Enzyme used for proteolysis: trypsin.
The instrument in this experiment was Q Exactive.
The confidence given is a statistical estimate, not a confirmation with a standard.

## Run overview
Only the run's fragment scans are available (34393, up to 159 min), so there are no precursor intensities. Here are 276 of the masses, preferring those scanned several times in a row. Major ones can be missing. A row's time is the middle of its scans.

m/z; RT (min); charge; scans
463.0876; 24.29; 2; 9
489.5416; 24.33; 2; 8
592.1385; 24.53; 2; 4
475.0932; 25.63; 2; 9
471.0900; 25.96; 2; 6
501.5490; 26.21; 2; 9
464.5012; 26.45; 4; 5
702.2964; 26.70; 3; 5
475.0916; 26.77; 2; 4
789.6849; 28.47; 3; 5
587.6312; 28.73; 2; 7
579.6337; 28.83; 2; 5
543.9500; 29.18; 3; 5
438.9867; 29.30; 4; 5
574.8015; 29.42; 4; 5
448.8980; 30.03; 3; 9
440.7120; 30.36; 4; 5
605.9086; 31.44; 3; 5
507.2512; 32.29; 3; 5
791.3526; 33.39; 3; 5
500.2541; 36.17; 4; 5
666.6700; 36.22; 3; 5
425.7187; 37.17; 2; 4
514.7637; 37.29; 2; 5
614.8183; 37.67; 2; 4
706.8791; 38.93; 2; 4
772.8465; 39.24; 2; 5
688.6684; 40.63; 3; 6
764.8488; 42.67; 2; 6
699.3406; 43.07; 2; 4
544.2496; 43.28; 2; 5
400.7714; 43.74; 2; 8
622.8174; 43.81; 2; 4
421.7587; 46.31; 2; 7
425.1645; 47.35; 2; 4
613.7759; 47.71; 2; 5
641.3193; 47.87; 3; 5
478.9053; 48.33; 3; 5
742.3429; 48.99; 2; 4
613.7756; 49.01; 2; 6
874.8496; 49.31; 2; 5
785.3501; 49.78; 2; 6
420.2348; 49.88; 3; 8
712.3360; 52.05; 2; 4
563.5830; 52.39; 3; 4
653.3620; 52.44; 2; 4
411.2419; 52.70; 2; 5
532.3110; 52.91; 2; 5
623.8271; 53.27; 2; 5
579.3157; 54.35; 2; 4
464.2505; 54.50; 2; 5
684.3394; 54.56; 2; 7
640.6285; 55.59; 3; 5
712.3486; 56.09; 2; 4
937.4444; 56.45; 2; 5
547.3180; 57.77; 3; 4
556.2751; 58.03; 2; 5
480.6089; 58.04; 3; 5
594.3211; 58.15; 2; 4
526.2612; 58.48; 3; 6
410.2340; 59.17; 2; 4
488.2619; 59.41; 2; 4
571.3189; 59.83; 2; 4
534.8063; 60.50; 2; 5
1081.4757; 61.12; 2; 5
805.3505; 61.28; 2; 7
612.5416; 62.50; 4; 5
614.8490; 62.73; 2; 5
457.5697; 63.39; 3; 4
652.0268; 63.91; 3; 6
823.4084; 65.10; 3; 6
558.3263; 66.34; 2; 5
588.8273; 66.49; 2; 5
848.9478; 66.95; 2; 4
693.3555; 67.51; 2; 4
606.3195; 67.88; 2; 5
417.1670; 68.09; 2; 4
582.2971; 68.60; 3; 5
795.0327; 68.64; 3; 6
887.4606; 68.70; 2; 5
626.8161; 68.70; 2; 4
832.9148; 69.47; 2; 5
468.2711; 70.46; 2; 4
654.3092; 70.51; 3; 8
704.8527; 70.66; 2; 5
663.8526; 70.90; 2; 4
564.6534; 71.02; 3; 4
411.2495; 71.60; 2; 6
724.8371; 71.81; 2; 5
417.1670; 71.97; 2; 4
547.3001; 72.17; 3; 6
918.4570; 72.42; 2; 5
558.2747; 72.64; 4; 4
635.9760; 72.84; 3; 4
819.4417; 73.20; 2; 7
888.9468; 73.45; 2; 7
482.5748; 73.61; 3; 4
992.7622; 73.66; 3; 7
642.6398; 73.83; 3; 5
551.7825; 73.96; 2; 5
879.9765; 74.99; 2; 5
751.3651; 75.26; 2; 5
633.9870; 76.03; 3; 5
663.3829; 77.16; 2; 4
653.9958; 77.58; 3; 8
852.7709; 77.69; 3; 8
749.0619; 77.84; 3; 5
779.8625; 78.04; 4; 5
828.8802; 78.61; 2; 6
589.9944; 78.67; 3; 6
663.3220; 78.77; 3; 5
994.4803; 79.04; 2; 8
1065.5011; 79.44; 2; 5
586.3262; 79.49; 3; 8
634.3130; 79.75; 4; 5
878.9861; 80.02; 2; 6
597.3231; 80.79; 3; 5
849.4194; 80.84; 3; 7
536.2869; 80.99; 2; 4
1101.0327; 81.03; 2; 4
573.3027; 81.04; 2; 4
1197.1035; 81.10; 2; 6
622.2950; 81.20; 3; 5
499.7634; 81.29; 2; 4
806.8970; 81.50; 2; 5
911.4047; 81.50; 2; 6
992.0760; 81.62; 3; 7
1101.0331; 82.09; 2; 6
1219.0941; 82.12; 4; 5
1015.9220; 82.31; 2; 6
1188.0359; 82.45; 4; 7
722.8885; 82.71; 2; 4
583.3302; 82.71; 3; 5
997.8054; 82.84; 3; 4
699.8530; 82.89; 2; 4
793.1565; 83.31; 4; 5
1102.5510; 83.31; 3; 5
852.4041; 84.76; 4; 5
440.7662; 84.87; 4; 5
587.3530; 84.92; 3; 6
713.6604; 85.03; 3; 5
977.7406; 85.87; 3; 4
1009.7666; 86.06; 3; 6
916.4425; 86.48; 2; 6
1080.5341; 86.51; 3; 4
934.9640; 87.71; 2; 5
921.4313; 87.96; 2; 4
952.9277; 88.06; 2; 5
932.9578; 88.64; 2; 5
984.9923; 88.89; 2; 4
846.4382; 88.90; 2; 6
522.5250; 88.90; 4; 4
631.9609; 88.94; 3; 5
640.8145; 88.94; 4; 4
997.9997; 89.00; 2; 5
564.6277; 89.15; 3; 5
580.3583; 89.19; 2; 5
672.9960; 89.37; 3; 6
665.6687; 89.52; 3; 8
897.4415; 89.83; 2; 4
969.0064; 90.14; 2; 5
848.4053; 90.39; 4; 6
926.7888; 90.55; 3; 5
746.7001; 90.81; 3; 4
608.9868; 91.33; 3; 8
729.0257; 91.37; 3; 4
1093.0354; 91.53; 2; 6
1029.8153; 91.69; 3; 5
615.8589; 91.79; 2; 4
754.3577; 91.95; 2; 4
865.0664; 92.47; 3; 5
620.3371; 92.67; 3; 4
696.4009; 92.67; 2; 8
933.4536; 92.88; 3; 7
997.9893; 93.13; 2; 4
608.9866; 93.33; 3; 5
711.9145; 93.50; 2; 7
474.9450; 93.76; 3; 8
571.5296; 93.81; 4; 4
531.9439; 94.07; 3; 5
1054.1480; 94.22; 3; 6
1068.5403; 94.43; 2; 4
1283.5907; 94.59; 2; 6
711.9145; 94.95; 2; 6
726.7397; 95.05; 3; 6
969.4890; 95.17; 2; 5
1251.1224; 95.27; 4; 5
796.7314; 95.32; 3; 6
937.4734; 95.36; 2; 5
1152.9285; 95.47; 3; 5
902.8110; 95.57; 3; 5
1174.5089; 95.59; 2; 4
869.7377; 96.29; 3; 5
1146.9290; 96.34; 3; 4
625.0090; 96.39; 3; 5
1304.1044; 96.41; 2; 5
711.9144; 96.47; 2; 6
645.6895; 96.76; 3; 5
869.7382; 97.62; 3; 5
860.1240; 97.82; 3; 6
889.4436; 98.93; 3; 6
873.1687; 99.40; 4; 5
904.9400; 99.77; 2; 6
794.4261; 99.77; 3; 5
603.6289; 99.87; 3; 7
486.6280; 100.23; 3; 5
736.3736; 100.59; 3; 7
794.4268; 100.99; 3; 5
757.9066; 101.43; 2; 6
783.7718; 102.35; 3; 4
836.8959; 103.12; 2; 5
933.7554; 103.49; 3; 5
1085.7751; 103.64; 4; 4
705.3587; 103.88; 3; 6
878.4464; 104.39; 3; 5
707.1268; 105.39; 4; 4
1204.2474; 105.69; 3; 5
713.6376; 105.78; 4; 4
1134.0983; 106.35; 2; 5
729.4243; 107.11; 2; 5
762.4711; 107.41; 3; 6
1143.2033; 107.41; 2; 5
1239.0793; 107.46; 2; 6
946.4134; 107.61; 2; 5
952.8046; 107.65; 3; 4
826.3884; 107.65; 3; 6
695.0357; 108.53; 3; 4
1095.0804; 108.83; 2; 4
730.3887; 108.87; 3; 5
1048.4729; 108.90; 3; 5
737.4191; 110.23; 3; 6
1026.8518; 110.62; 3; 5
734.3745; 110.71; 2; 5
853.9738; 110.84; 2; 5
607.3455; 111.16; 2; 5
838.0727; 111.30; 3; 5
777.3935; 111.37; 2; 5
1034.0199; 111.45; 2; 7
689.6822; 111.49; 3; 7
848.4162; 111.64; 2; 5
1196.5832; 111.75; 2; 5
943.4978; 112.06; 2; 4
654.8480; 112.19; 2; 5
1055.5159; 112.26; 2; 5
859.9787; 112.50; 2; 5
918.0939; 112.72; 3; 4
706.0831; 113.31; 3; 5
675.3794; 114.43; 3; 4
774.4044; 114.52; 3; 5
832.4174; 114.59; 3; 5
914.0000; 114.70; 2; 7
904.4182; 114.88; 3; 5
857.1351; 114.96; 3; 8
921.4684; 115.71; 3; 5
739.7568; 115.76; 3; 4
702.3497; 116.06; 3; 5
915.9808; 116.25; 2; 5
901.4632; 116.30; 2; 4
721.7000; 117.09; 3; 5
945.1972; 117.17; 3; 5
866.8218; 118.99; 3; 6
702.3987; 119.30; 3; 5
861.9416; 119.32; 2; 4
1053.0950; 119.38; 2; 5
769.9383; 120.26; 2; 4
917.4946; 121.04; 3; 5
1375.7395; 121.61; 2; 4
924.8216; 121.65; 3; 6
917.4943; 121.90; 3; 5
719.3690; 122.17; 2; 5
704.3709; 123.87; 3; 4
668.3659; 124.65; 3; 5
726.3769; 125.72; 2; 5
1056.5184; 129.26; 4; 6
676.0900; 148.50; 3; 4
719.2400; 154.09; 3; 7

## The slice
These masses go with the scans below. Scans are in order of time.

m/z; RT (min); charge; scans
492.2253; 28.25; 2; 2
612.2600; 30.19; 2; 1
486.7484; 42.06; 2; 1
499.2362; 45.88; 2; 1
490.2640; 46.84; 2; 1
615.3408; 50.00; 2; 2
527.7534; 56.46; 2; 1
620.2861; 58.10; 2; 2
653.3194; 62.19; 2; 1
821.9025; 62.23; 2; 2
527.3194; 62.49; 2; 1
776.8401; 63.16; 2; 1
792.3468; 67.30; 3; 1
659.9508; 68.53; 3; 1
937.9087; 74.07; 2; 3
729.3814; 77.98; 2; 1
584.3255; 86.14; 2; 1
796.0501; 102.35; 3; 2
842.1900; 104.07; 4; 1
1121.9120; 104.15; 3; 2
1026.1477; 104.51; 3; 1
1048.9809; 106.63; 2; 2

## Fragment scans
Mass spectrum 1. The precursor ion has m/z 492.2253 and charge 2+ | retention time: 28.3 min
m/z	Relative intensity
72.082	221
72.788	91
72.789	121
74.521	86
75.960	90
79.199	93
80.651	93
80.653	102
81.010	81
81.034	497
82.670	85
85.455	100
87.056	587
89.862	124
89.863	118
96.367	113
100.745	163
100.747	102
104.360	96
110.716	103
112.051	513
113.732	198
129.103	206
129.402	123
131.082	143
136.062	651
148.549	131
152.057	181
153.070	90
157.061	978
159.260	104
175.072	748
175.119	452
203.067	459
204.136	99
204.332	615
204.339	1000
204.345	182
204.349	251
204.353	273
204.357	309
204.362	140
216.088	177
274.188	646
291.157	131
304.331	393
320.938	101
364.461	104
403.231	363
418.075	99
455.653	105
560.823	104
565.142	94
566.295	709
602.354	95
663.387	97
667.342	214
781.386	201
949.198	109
Rank 1: SDNTYEVR
Estimated probability: 0.99
Fragment ions: 72.082 -> imm(V), 87.056 -> imm(N), 175.072 -> a2, 175.119 -> y1, 203.067 -> b2, 274.188 -> y2, 403.231 -> y3, 566.295 -> y4, 667.342 -> y5, 781.386 -> y6

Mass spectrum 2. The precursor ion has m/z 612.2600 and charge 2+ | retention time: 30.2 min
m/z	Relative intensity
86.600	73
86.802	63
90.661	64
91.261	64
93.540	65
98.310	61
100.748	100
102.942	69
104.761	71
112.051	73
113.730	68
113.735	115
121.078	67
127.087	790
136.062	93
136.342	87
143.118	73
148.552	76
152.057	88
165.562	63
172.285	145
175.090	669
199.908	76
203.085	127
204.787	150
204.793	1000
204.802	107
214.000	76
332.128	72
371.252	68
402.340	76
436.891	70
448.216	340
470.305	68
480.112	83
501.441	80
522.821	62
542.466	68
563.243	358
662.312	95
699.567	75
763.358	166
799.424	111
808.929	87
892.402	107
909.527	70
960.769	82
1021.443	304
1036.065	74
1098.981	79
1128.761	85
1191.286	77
Rank 1: AMEETVDSGER
Estimated probability: 0.90
Fragment ions: 175.090 -> a2, 203.085 -> b2, 332.128 -> b3, 448.216 -> y4, 563.243 -> y5, 662.312 -> y6, 763.358 -> y7, 892.402 -> y8, 1021.443 -> y9

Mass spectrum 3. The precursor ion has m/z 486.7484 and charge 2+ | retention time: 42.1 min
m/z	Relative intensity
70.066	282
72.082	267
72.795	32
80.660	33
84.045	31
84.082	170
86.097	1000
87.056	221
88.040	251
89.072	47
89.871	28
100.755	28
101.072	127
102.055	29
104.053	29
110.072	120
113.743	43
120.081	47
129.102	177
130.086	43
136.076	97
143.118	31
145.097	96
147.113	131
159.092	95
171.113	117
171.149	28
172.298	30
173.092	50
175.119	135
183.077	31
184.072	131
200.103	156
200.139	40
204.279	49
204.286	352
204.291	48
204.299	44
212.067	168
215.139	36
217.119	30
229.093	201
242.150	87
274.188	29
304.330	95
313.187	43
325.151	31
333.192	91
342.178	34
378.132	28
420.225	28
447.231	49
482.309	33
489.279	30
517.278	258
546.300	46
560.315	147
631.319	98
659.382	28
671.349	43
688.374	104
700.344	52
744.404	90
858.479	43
Rank 1: NNLNPSWK
Estimated probability: 0.99
Fragment ions: 70.066 -> imm(P), 84.082 -> imm(K-NH3), 86.097 -> imm(L/I), 87.056 -> a1, 129.102 -> y1-H2O, 130.086 -> y1-NH3, 147.113 -> y1, 159.092 -> imm(W), 212.067 -> b2-NH3, 229.093 -> b2, 325.151 -> b3-NH3, 333.192 -> y2, 342.178 -> b3, 420.225 -> y3, 517.278 -> y4, 631.319 -> y5, 744.404 -> y6
Apparently also in the isolation window: AQLLVGGASR, charge 2, m/z 486.29; its peaks: 175.119 -> y1, 200.103 -> b2, 313.187 -> b3, 447.231 -> y5, 546.300 -> y6, 659.382 -> y7

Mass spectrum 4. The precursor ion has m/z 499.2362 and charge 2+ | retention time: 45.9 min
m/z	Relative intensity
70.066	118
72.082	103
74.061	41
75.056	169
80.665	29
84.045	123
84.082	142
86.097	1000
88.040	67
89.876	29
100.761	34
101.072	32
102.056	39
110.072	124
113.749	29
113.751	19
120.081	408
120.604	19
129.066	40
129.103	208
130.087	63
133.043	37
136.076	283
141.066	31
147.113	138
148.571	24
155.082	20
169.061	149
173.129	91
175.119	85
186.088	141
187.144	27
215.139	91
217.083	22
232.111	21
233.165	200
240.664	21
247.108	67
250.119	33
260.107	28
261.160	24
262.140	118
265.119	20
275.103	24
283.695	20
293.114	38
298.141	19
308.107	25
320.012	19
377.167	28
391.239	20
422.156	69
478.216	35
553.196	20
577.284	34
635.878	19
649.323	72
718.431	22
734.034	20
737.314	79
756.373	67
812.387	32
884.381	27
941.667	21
Rank 1: IFC[Carbamidomethyl]VTDDK
Estimated probability: 0.99
Fragment ions: 72.082 -> imm(V), 74.061 -> imm(T), 84.082 -> imm(K-NH3), 86.097 -> imm(L/I), 88.040 -> imm(D), 120.081 -> imm(F), 129.103 -> y1-H2O, 130.087 -> y1-NH3, 133.043 -> imm(C(cam)), 147.113 -> y1, 217.083 -> int(TD), 232.111 -> int(C[Carbamidomethyl]V-CO), 233.165 -> a2, 260.107 -> int(C[Carbamidomethyl]V), 261.160 -> b2, 262.140 -> y2, 308.107 -> int(FC[Carbamidomethyl]), 377.167 -> y3, 478.216 -> y4, 577.284 -> y5, 737.314 -> y6, 884.381 -> y7

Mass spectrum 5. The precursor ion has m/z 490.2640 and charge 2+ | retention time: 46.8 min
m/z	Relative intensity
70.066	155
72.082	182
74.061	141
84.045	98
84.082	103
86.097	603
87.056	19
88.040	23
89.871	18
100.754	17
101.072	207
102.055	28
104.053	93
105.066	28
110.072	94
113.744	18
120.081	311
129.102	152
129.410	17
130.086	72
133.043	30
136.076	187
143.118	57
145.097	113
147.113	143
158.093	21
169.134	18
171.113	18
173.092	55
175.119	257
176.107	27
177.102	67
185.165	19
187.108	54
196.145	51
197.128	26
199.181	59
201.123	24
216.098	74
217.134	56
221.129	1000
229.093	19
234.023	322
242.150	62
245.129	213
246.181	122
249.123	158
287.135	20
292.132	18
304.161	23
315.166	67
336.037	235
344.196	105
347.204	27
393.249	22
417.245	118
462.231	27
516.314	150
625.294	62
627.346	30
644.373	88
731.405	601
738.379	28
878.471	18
Rank 1: TFSQVIER
Estimated probability: 0.99
Fragment ions: 72.082 -> imm(V), 74.061 -> a1, 84.045 -> imm(E-H2O), 86.097 -> imm(L/I), 101.072 -> imm(Q), 102.055 -> imm(E), 120.081 -> imm(F), 158.093 -> y1-NH3, 175.119 -> y1, 216.098 -> int(SQ), 221.129 -> a2, 249.123 -> b2, 287.135 -> y2-NH3, 304.161 -> y2, 315.166 -> int(SQV), 417.245 -> y3, 516.314 -> y4, 627.346 -> y5-NH3, 644.373 -> y5, 731.405 -> y6, 878.471 -> y7

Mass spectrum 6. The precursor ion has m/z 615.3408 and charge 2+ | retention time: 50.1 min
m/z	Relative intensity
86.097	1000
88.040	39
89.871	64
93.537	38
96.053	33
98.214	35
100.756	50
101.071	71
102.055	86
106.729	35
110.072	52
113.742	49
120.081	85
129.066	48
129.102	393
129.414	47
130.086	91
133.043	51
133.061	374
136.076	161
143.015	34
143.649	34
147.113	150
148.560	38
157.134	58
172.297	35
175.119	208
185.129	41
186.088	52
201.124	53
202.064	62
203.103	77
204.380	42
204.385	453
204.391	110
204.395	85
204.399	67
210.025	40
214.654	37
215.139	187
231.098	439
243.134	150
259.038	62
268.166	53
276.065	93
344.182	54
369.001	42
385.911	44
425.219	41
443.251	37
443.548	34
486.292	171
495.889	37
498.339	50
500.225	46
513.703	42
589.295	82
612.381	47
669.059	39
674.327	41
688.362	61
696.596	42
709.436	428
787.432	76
Rank 1: TELVVVGEGAGAK
Estimated probability: 0.99
Fragment ions: 86.097 -> imm(L/I), 102.055 -> imm(E), 129.102 -> y1-H2O, 130.086 -> y1-NH3, 147.113 -> y1, 186.088 -> int(GAG), 201.124 -> y2-NH3, 203.103 -> a2, 231.098 -> b2, 344.182 -> b3, 443.251 -> b4, 589.295 -> y7, 688.362 -> y8, 787.432 -> y9

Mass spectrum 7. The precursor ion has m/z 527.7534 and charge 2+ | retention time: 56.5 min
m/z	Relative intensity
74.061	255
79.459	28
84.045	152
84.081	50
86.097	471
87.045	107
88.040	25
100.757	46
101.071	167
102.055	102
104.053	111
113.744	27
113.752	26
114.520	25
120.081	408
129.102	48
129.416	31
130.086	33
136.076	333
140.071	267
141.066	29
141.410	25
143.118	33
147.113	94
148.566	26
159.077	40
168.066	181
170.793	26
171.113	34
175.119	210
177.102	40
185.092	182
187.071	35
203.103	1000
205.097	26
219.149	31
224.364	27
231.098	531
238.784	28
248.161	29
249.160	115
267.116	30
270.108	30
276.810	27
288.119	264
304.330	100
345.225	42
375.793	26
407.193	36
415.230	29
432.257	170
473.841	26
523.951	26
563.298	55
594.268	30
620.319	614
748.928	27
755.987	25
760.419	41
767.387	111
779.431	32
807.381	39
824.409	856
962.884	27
Rank 1: TEGFGMSGLR
Estimated probability: 0.99
Fragment ions: 74.061 -> a1, 84.045 -> imm(E-H2O), 86.097 -> imm(L/I), 102.055 -> imm(E), 104.053 -> imm(M), 120.081 -> imm(F), 143.118 -> int(GL-CO), 159.077 -> int(EG-CO), 171.113 -> int(GL), 175.119 -> y1, 177.102 -> int(GF-CO), 187.071 -> int(EG), 203.103 -> a2, 205.097 -> int(GF), 231.098 -> b2, 270.108 -> b3-H2O, 288.119 -> b3, 345.225 -> y3, 415.230 -> y4-NH3, 432.257 -> y4, 563.298 -> y5, 620.319 -> y6, 767.387 -> y7, 807.381 -> y8-NH3, 824.409 -> y8

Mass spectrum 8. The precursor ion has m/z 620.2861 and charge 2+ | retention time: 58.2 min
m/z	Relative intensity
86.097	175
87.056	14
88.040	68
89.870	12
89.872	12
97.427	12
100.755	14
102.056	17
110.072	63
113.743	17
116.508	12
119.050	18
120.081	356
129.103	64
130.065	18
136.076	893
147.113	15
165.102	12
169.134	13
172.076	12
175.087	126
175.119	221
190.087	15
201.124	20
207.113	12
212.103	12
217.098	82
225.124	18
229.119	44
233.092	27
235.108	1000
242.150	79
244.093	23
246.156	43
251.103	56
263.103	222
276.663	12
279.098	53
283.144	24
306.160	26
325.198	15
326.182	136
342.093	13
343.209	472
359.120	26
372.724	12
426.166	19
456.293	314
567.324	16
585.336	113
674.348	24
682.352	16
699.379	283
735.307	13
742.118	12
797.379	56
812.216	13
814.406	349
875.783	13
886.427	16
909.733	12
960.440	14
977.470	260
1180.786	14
Rank 1: DFYDNELPAR
Estimated probability: 0.99
Fragment ions: 86.097 -> imm(L/I), 87.056 -> imm(N), 88.040 -> a1, 102.056 -> imm(E), 120.081 -> imm(F), 136.076 -> imm(Y), 175.119 -> y1, 235.108 -> a2, 244.093 -> int(NE), 246.156 -> y2, 251.103 -> int(YD-CO), 263.103 -> b2, 279.098 -> int(YD), 325.198 -> y3-H2O, 326.182 -> y3-NH3, 343.209 -> y3, 359.120 -> int(DNE), 426.166 -> b3, 456.293 -> y4, 567.324 -> y5-H2O, 585.336 -> y5, 682.352 -> y6-NH3, 699.379 -> y6, 797.379 -> y7-NH3, 814.406 -> y7, 960.440 -> y8-NH3, 977.470 -> y8

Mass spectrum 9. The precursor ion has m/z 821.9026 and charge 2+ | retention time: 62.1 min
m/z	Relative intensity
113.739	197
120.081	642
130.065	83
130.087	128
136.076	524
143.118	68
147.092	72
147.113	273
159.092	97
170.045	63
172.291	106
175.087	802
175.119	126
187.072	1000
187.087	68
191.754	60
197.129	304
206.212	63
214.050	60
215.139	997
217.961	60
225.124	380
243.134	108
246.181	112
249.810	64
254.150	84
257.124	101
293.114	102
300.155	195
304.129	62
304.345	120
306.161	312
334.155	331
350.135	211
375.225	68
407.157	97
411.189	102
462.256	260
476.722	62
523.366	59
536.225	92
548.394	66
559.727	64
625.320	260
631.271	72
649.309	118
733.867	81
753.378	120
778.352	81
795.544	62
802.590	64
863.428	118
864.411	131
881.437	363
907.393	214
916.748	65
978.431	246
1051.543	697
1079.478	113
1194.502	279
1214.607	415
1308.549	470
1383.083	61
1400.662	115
Rank 1: ELGEYGIQQYSEVK
Estimated probability: 0.99
Fragment ions: 130.087 -> y1-NH3, 136.076 -> imm(Y), 147.113 -> y1, 187.072 -> int(GE), 215.139 -> a2, 225.124 -> b2-H2O, 243.134 -> b2, 246.181 -> y2, 257.124 -> int(QQ), 293.114 -> int(EY), 300.155 -> b3, 350.135 -> int(GEY), 375.225 -> y3, 407.157 -> int(GEYG), 411.189 -> b4-H2O, 462.256 -> y4, 625.320 -> y5, 631.271 -> b6-H2O, 753.378 -> y6, 863.428 -> y7-H2O, 864.411 -> y7-NH3, 881.437 -> y7, 1051.543 -> y9, 1214.607 -> y10, 1400.662 -> y12

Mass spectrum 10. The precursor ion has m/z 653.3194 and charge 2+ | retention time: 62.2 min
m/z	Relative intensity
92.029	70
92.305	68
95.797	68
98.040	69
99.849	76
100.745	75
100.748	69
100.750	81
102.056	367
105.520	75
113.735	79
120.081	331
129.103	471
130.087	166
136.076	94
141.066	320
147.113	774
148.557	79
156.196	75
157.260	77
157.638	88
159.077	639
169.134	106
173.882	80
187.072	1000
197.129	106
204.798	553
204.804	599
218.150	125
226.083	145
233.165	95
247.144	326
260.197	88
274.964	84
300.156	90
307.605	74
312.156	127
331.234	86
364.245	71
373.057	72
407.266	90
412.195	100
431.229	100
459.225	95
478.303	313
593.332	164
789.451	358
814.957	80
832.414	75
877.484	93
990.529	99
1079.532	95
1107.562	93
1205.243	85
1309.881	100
Rank 1: GEENSPVDFIAK
Estimated probability: 0.99
Fragment ions: 102.056 -> imm(E), 120.081 -> imm(F), 129.103 -> y1-H2O, 130.087 -> y1-NH3, 147.113 -> y1, 159.077 -> a2, 169.134 -> int(PV-CO), 187.072 -> b2, 197.129 -> int(PV), 218.150 -> y2, 312.156 -> int(PVD), 331.234 -> y3, 459.225 -> int(PVDF), 478.303 -> y4, 593.332 -> y5, 789.451 -> y7, 990.529 -> y9

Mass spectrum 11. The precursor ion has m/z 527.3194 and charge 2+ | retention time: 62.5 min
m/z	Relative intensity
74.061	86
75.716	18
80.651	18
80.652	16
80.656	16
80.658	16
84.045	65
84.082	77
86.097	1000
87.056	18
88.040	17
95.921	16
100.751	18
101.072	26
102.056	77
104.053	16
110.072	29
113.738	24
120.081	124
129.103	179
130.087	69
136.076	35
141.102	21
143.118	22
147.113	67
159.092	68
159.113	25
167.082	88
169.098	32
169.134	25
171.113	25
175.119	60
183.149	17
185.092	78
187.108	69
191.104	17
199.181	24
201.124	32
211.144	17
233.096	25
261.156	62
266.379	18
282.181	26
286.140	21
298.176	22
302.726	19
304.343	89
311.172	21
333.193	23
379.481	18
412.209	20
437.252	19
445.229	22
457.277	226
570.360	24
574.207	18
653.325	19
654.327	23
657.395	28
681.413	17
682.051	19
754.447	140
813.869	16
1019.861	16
Rank 1: VSLPSIPVNK
Estimated probability: 0.99
Fragment ions: 84.082 -> imm(K-NH3), 86.097 -> imm(L/I), 87.056 -> imm(N), 129.103 -> y1-H2O, 130.087 -> y1-NH3, 147.113 -> y1, 159.113 -> a2, 167.082 -> int(PS-H2O), 169.098 -> b2-H2O, 183.149 -> int(LP-CO), 185.092 -> int(PS), 187.108 -> b2, 201.124 -> int(SL), 211.144 -> int(LP), 261.156 -> y2, 282.181 -> b3-H2O, 298.176 -> int(SLP), 311.172 -> int(PVN), 457.277 -> y4, 570.360 -> y5, 657.395 -> y6, 754.447 -> y7

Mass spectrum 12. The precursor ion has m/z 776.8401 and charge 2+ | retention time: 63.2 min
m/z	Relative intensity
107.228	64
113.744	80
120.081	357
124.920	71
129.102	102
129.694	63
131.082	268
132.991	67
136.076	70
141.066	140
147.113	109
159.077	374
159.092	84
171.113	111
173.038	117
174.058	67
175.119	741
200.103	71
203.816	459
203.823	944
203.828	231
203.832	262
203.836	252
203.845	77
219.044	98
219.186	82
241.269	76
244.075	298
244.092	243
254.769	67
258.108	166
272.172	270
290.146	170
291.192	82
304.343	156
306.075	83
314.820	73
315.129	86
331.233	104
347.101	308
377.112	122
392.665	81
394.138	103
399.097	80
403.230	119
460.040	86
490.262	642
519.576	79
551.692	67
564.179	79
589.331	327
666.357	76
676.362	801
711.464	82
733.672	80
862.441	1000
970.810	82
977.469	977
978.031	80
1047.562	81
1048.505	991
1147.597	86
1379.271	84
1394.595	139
Rank 1: SC[Carbamidomethyl]EQADWSVSLDR
Estimated probability: 0.99
Fragment ions: 159.092 -> imm(W), 175.119 -> y1, 200.103 -> int(QA), 258.108 -> int(EQ), 290.146 -> y2, 315.129 -> int(QAD), 377.112 -> b3, 403.230 -> y3, 490.262 -> y4, 589.331 -> y5, 676.362 -> y6, 862.441 -> y7, 977.469 -> y8, 1048.505 -> y9

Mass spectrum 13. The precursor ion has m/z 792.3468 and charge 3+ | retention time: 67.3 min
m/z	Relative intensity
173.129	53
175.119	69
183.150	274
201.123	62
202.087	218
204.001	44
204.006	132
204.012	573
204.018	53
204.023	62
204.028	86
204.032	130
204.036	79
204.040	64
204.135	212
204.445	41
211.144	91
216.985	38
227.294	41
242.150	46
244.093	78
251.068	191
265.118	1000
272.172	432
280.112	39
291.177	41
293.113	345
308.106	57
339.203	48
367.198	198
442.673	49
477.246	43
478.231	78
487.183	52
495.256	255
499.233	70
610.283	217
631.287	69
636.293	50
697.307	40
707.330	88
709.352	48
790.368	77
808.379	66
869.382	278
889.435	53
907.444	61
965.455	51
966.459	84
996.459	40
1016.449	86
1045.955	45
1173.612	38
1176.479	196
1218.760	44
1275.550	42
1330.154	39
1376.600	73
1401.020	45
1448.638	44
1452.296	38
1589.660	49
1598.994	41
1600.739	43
Rank 1: YEPLQC[Carbamidomethyl]HATVC[Carbamidomethyl]FC[Carbamidomethyl]VDQYGK
Estimated probability: 0.99
Fragment ions: 173.129 -> int(TV-CO), 183.150 -> int(PL-CO), 201.123 -> int(TV), 204.135 -> y2, 211.144 -> int(PL), 242.150 -> int(LQ), 244.093 -> int(DQ), 265.118 -> a2, 280.112 -> int(C[Carbamidomethyl]F-CO), 293.113 -> b2, 308.106 -> int(C[Carbamidomethyl]F), 339.203 -> int(PLQ), 367.198 -> y3, 477.246 -> y4-H2O, 478.231 -> y4-NH3, 495.256 -> y4, 499.233 -> int(PLQC[Carbamidomethyl]), 610.283 -> y5, 636.293 -> int(PLQC[Carbamidomethyl]H), 707.330 -> int(PLQC[Carbamidomethyl]HA), 709.352 -> y6, 869.382 -> y7, 1016.449 -> y8, 1176.479 -> y9, 1275.550 -> y10, 1376.600 -> y11

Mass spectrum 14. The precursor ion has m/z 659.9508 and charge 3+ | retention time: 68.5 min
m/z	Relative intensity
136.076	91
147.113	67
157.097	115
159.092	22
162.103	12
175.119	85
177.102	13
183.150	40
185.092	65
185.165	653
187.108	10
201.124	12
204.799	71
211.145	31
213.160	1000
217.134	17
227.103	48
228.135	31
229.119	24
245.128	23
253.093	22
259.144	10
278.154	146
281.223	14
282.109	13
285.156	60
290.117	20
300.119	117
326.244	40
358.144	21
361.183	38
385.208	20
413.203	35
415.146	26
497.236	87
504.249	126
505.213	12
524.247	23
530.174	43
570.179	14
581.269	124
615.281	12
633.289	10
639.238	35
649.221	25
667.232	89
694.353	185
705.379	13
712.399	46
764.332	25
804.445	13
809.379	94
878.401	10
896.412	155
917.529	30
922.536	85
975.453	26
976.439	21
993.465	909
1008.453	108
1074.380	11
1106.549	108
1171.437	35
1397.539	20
Rank 1: VGFPSDDDHPFMEPEMK
Estimated probability: 0.90
Fragment ions: 147.113 -> y1, 157.097 -> b2, 278.154 -> y2, 504.249 -> y4, 615.281 -> y5-H2O, 633.289 -> y5, 764.332 -> y6, 1008.453 -> y8

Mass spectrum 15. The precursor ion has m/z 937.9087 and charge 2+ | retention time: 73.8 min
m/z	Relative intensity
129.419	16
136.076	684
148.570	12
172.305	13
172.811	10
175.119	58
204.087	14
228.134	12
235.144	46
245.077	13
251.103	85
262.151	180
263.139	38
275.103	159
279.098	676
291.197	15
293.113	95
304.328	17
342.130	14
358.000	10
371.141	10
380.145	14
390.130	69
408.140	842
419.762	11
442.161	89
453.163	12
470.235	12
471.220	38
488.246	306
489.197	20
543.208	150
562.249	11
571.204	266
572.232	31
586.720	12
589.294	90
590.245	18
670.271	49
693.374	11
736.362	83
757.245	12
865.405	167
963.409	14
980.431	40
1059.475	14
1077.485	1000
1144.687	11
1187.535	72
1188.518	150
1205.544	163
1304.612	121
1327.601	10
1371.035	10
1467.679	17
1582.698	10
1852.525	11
Rank 1: [Acetyl]-SYDYVQPDEFTPESR
Estimated probability: 0.99
Fragment ions: 136.076 -> imm(Y), 175.119 -> y1, 228.134 -> int(VQ), 235.144 -> int(YV-CO), 245.077 -> int(DE), 251.103 -> int(YD-CO), 262.151 -> y2, 263.139 -> int(YV), 275.103 -> b2-H2O, 279.098 -> int(YD), 293.113 -> b2, 342.130 -> int(PDE), 380.145 -> a3, 390.130 -> b3-H2O, 408.140 -> b3, 442.161 -> int(YDY), 470.235 -> y4-H2O, 471.220 -> y4-NH3, 488.246 -> y4, 489.197 -> int(PDEF), 543.208 -> a4, 571.204 -> b4, 589.294 -> y5, 590.245 -> int(PDEFT), 670.271 -> b5, 736.362 -> y6, 865.405 -> y7, 963.409 -> y8-NH3, 980.431 -> y8, 1059.475 -> y9-H2O, 1077.485 -> y9, 1187.535 -> y10-H2O, 1188.518 -> y10-NH3, 1205.544 -> y10, 1304.612 -> y11, 1467.679 -> y12, 1582.698 -> y13

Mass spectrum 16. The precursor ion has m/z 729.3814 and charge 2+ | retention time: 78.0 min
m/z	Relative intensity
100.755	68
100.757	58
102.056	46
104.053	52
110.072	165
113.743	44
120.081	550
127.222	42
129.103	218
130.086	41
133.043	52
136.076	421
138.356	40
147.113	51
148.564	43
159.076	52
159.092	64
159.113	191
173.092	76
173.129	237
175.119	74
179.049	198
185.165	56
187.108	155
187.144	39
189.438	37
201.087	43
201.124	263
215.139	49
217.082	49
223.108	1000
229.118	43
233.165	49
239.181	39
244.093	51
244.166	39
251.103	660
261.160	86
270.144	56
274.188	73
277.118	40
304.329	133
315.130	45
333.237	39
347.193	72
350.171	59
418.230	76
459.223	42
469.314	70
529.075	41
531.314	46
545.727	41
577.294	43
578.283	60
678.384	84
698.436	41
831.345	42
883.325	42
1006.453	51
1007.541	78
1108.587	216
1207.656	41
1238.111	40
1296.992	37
Rank 1: SYVTSEIFLAAEK
Estimated probability: 0.99
Fragment ions: 102.056 -> imm(E), 120.081 -> imm(F), 129.103 -> y1-H2O, 130.086 -> y1-NH3, 136.076 -> imm(Y), 147.113 -> y1, 173.092 -> int(AE-CO), 173.129 -> int(VT-CO), 201.087 -> int(AE), 201.124 -> int(VT), 217.082 -> int(SE), 223.108 -> a2, 233.165 -> int(IF-CO), 251.103 -> b2, 261.160 -> int(IF), 347.193 -> y3, 350.171 -> b3, 418.230 -> y4, 531.314 -> y5, 678.384 -> y6, 1007.541 -> y9, 1108.587 -> y10, 1207.656 -> y11

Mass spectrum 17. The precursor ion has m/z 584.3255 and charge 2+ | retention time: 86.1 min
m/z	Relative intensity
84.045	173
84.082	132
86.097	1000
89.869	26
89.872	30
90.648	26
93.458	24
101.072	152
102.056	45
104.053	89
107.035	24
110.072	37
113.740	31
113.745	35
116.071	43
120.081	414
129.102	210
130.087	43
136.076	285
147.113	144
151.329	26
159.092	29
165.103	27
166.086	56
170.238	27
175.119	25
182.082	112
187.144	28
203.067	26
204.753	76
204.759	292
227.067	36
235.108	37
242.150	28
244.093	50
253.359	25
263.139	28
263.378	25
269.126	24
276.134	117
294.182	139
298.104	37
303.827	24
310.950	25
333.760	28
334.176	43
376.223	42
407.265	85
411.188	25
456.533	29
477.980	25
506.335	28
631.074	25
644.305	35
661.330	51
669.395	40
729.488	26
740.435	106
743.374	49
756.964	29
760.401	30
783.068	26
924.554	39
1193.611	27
Rank 1: QDALAYVLFK
Estimated probability: 0.99
Fragment ions: 84.045 -> imm(Q-NH3), 84.082 -> imm(K-NH3), 86.097 -> imm(L/I), 101.072 -> a1, 120.081 -> imm(F), 129.102 -> y1-H2O, 130.087 -> y1-NH3, 136.076 -> imm(Y), 147.113 -> y1, 227.067 -> b2-NH3, 235.108 -> int(AY), 244.093 -> b2, 263.139 -> int(YV), 294.182 -> y2, 298.104 -> b3-NH3, 334.176 -> int(AYV), 376.223 -> int(YVL), 407.265 -> y3, 411.188 -> b4-NH3, 506.335 -> y4, 644.305 -> b6-H2O, 669.395 -> y5, 740.435 -> y6, 743.374 -> b7-H2O, 924.554 -> y8

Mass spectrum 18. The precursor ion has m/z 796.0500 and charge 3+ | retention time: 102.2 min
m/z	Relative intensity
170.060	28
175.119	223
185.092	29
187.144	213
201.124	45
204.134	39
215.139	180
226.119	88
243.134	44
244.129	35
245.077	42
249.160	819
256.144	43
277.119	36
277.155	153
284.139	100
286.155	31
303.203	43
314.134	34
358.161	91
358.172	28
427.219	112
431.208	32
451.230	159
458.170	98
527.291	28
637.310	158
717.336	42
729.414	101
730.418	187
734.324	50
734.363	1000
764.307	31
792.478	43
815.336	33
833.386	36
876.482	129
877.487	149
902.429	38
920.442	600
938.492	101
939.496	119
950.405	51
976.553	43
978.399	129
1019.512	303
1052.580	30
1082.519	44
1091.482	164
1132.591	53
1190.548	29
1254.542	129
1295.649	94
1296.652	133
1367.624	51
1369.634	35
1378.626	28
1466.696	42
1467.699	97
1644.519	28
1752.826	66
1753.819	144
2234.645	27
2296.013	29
Rank 1: YIGGDKPGMGDYLVWPWFER
Estimated probability: 0.99
Fragment ions: 175.119 -> y1, 226.119 -> y3++, 244.129 -> int(DK), 249.160 -> a2, 256.144 -> int(WP-CO), 277.119 -> int(FE), 277.155 -> b2, 284.139 -> int(WP), 286.155 -> y2-H2O, 358.172 -> int(GGDK), 431.208 -> int(PWF), 451.230 -> y3, 458.170 -> int(PGMGD), 637.310 -> y4, 717.336 -> y5-NH3, 734.363 -> y5, 902.429 -> y6-H2O, 920.442 -> y6, 1019.512 -> y7, 1091.482 -> b11, 1132.591 -> y8, 1254.542 -> b12, 1295.649 -> y9, 1296.652 -> y9 M+1, 1367.624 -> b13, 1466.696 -> b14, 1467.699 -> y11, 1752.826 -> y14

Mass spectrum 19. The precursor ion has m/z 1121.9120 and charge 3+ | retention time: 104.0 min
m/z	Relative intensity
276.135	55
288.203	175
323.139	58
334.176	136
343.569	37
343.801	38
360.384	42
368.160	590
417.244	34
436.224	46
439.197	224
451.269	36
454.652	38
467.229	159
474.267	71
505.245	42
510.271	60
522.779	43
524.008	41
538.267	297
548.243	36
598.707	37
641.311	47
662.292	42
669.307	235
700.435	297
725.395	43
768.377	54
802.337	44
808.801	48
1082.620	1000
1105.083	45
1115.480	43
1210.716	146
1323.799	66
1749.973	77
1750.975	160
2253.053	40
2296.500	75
Rank 1: GFYVAMVSTTVETNNPEAELKPGLDLLGEIR
Estimated probability: 0.90
Fragment ions: 288.203 -> y2, 334.176 -> int(YVA), 368.160 -> b3, 417.244 -> y3, 467.229 -> b4, 474.267 -> y4, 510.271 -> a5, 538.267 -> b5, 641.311 -> a6, 669.307 -> b6, 700.435 -> y6, 768.377 -> b7, 1082.620 -> y10, 1210.716 -> y11, 1323.799 -> y12, 1749.973 -> y16, 1750.975 -> y16 M+1

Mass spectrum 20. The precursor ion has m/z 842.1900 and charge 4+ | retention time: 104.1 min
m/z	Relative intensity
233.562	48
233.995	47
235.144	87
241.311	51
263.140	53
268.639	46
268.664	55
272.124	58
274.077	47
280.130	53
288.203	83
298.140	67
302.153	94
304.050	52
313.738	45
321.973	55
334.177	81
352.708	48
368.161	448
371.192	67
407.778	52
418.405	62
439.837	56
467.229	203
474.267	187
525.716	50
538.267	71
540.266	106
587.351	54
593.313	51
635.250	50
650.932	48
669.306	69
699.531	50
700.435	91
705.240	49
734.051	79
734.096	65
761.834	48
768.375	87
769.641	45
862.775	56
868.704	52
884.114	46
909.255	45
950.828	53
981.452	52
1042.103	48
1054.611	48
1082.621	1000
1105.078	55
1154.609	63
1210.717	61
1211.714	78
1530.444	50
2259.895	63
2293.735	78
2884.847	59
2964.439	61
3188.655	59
Rank 1: GFYVAMVSTTVETNNPEAELKPGLDLLGEIR with an M+2 precursor
Estimated probability: 0.40
Other possibilities: GFYVAMVSTTVETN[Deamidated]NPEAELKPGLDLLGEIR with an M+1 precursor 0.25; GFYVAMVSTTVETNN[Deamidated]PEAELKPGLDLLGEIR with an M+1 precursor 0.25
Either deamidation, or the instrument picked a heavier isotope.
Fragment ions under the best match: 235.144 -> int(YV-CO), 263.140 -> int(YV), 280.130 -> int(PEA-H2O), 288.203 -> y2, 298.140 -> int(PEA), 302.153 -> int(VAM), 334.177 -> int(YVA), 368.161 -> b3, 467.229 -> b4, 474.267 -> y4, 538.267 -> b5, 540.266 -> int(PEAEL), 587.351 -> y5, 669.306 -> b6, 700.435 -> y6, 768.375 -> b7, 1082.621 -> y10, 1210.717 -> y11, 1211.714 -> y11 M+1

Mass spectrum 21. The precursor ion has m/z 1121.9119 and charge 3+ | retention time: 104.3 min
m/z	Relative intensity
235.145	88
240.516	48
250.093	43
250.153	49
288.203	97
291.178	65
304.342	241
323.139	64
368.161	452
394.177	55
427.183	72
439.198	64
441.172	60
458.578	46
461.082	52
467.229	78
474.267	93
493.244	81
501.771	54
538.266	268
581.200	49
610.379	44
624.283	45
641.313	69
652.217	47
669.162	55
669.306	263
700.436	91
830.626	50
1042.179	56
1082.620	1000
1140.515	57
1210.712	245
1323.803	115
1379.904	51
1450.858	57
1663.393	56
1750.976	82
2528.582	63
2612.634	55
The same precursor as scan 19 and at about the same time. The peaks in common include that scan's b5, b6, y2, y4, y6, y10, y11 and y12.
Rank 1: GFYVAMVSTTVETNNPEAELKPGLDLLGEIR
Estimated probability: 0.90
Fragment ions: 288.203 -> y2, 368.161 -> b3, 427.183 -> int(PEAE), 467.229 -> b4, 474.267 -> y4, 538.266 -> b5, 641.313 -> a6, 669.306 -> b6, 700.436 -> y6, 1082.620 -> y10, 1210.712 -> y11, 1323.803 -> y12

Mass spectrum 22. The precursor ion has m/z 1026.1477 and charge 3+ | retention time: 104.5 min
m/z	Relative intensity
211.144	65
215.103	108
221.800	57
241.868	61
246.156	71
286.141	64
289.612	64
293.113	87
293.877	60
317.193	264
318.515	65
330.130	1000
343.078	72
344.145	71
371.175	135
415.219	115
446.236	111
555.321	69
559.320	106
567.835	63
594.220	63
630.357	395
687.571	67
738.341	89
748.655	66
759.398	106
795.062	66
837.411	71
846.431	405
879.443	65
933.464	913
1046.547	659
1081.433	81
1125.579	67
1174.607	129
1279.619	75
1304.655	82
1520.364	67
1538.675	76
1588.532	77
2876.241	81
Rank 1: VDDLPLC[Carbamidomethyl]VHMVSDEYEQLSSEALEAAR
Estimated probability: 0.99
Fragment ions: 211.144 -> int(LP), 215.103 -> b2, 246.156 -> y2, 293.113 -> int(EY), 317.193 -> y3, 330.130 -> b3, 344.145 -> int(DDL), 371.175 -> int(PLC[Carbamidomethyl]), 446.236 -> y4, 559.320 -> y5, 630.357 -> y6, 738.341 -> int(PLC[Carbamidomethyl]VHM), 759.398 -> y7, 846.431 -> y8, 933.464 -> y9, 1046.547 -> y10, 1174.607 -> y11, 1279.619 -> b11

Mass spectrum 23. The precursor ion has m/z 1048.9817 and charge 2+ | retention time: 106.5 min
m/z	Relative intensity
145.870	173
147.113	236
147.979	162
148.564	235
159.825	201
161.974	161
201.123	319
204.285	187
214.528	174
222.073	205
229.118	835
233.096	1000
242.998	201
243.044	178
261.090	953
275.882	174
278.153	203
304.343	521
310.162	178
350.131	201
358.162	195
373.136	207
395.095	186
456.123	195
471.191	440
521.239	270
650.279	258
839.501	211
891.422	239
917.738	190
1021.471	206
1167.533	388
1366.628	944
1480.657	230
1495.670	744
Rank 1: EMIDLEAQFEQLENEMK
Estimated probability: 0.99
Fragment ions: 147.113 -> y1, 201.123 -> int(ID-CO), 229.118 -> int(ID), 233.096 -> a2, 261.090 -> b2, 278.153 -> y2, 358.162 -> int(DLE), 373.136 -> int(ENE), 471.191 -> b4-H2O, 521.239 -> y4, 650.279 -> y5, 891.422 -> y7, 1167.533 -> y9, 1366.628 -> y11, 1495.670 -> y12

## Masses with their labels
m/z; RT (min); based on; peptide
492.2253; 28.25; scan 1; SDNTYEVR
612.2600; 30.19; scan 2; AMEETVDSGER
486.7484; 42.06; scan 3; NNLNPSWK
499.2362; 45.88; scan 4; IFC[Carbamidomethyl]VTDDK
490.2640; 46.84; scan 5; TFSQVIER
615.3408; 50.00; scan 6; TELVVVGEGAGAK
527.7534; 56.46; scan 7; TEGFGMSGLR
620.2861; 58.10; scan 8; DFYDNELPAR
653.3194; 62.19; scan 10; GEENSPVDFIAK
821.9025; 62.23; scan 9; ELGEYGIQQYSEVK
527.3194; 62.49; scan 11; VSLPSIPVNK
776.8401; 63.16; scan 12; SC[Carbamidomethyl]EQADWSVSLDR
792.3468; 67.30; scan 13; YEPLQC[Carbamidomethyl]HATVC[Carbamidomethyl]FC[Carbamidomethyl]VDQYGK
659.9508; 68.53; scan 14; VGFPSDDDHPFMEPEMK
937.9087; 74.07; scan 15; [Acetyl]-SYDYVQPDEFTPESR
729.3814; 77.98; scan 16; SYVTSEIFLAAEK
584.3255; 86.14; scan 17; QDALAYVLFK
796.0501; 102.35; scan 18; YIGGDKPGMGDYLVWPWFER
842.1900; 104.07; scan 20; GFYVAMVSTTVETNNPEAELKPGLDLLGEIR with an M+2 precursor (uncertain)
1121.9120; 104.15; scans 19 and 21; GFYVAMVSTTVETNNPEAELKPGLDLLGEIR
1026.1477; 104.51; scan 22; VDDLPLC[Carbamidomethyl]VHMVSDEYEQLSSEALEAAR
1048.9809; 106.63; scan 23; EMIDLEAQFEQLENEMK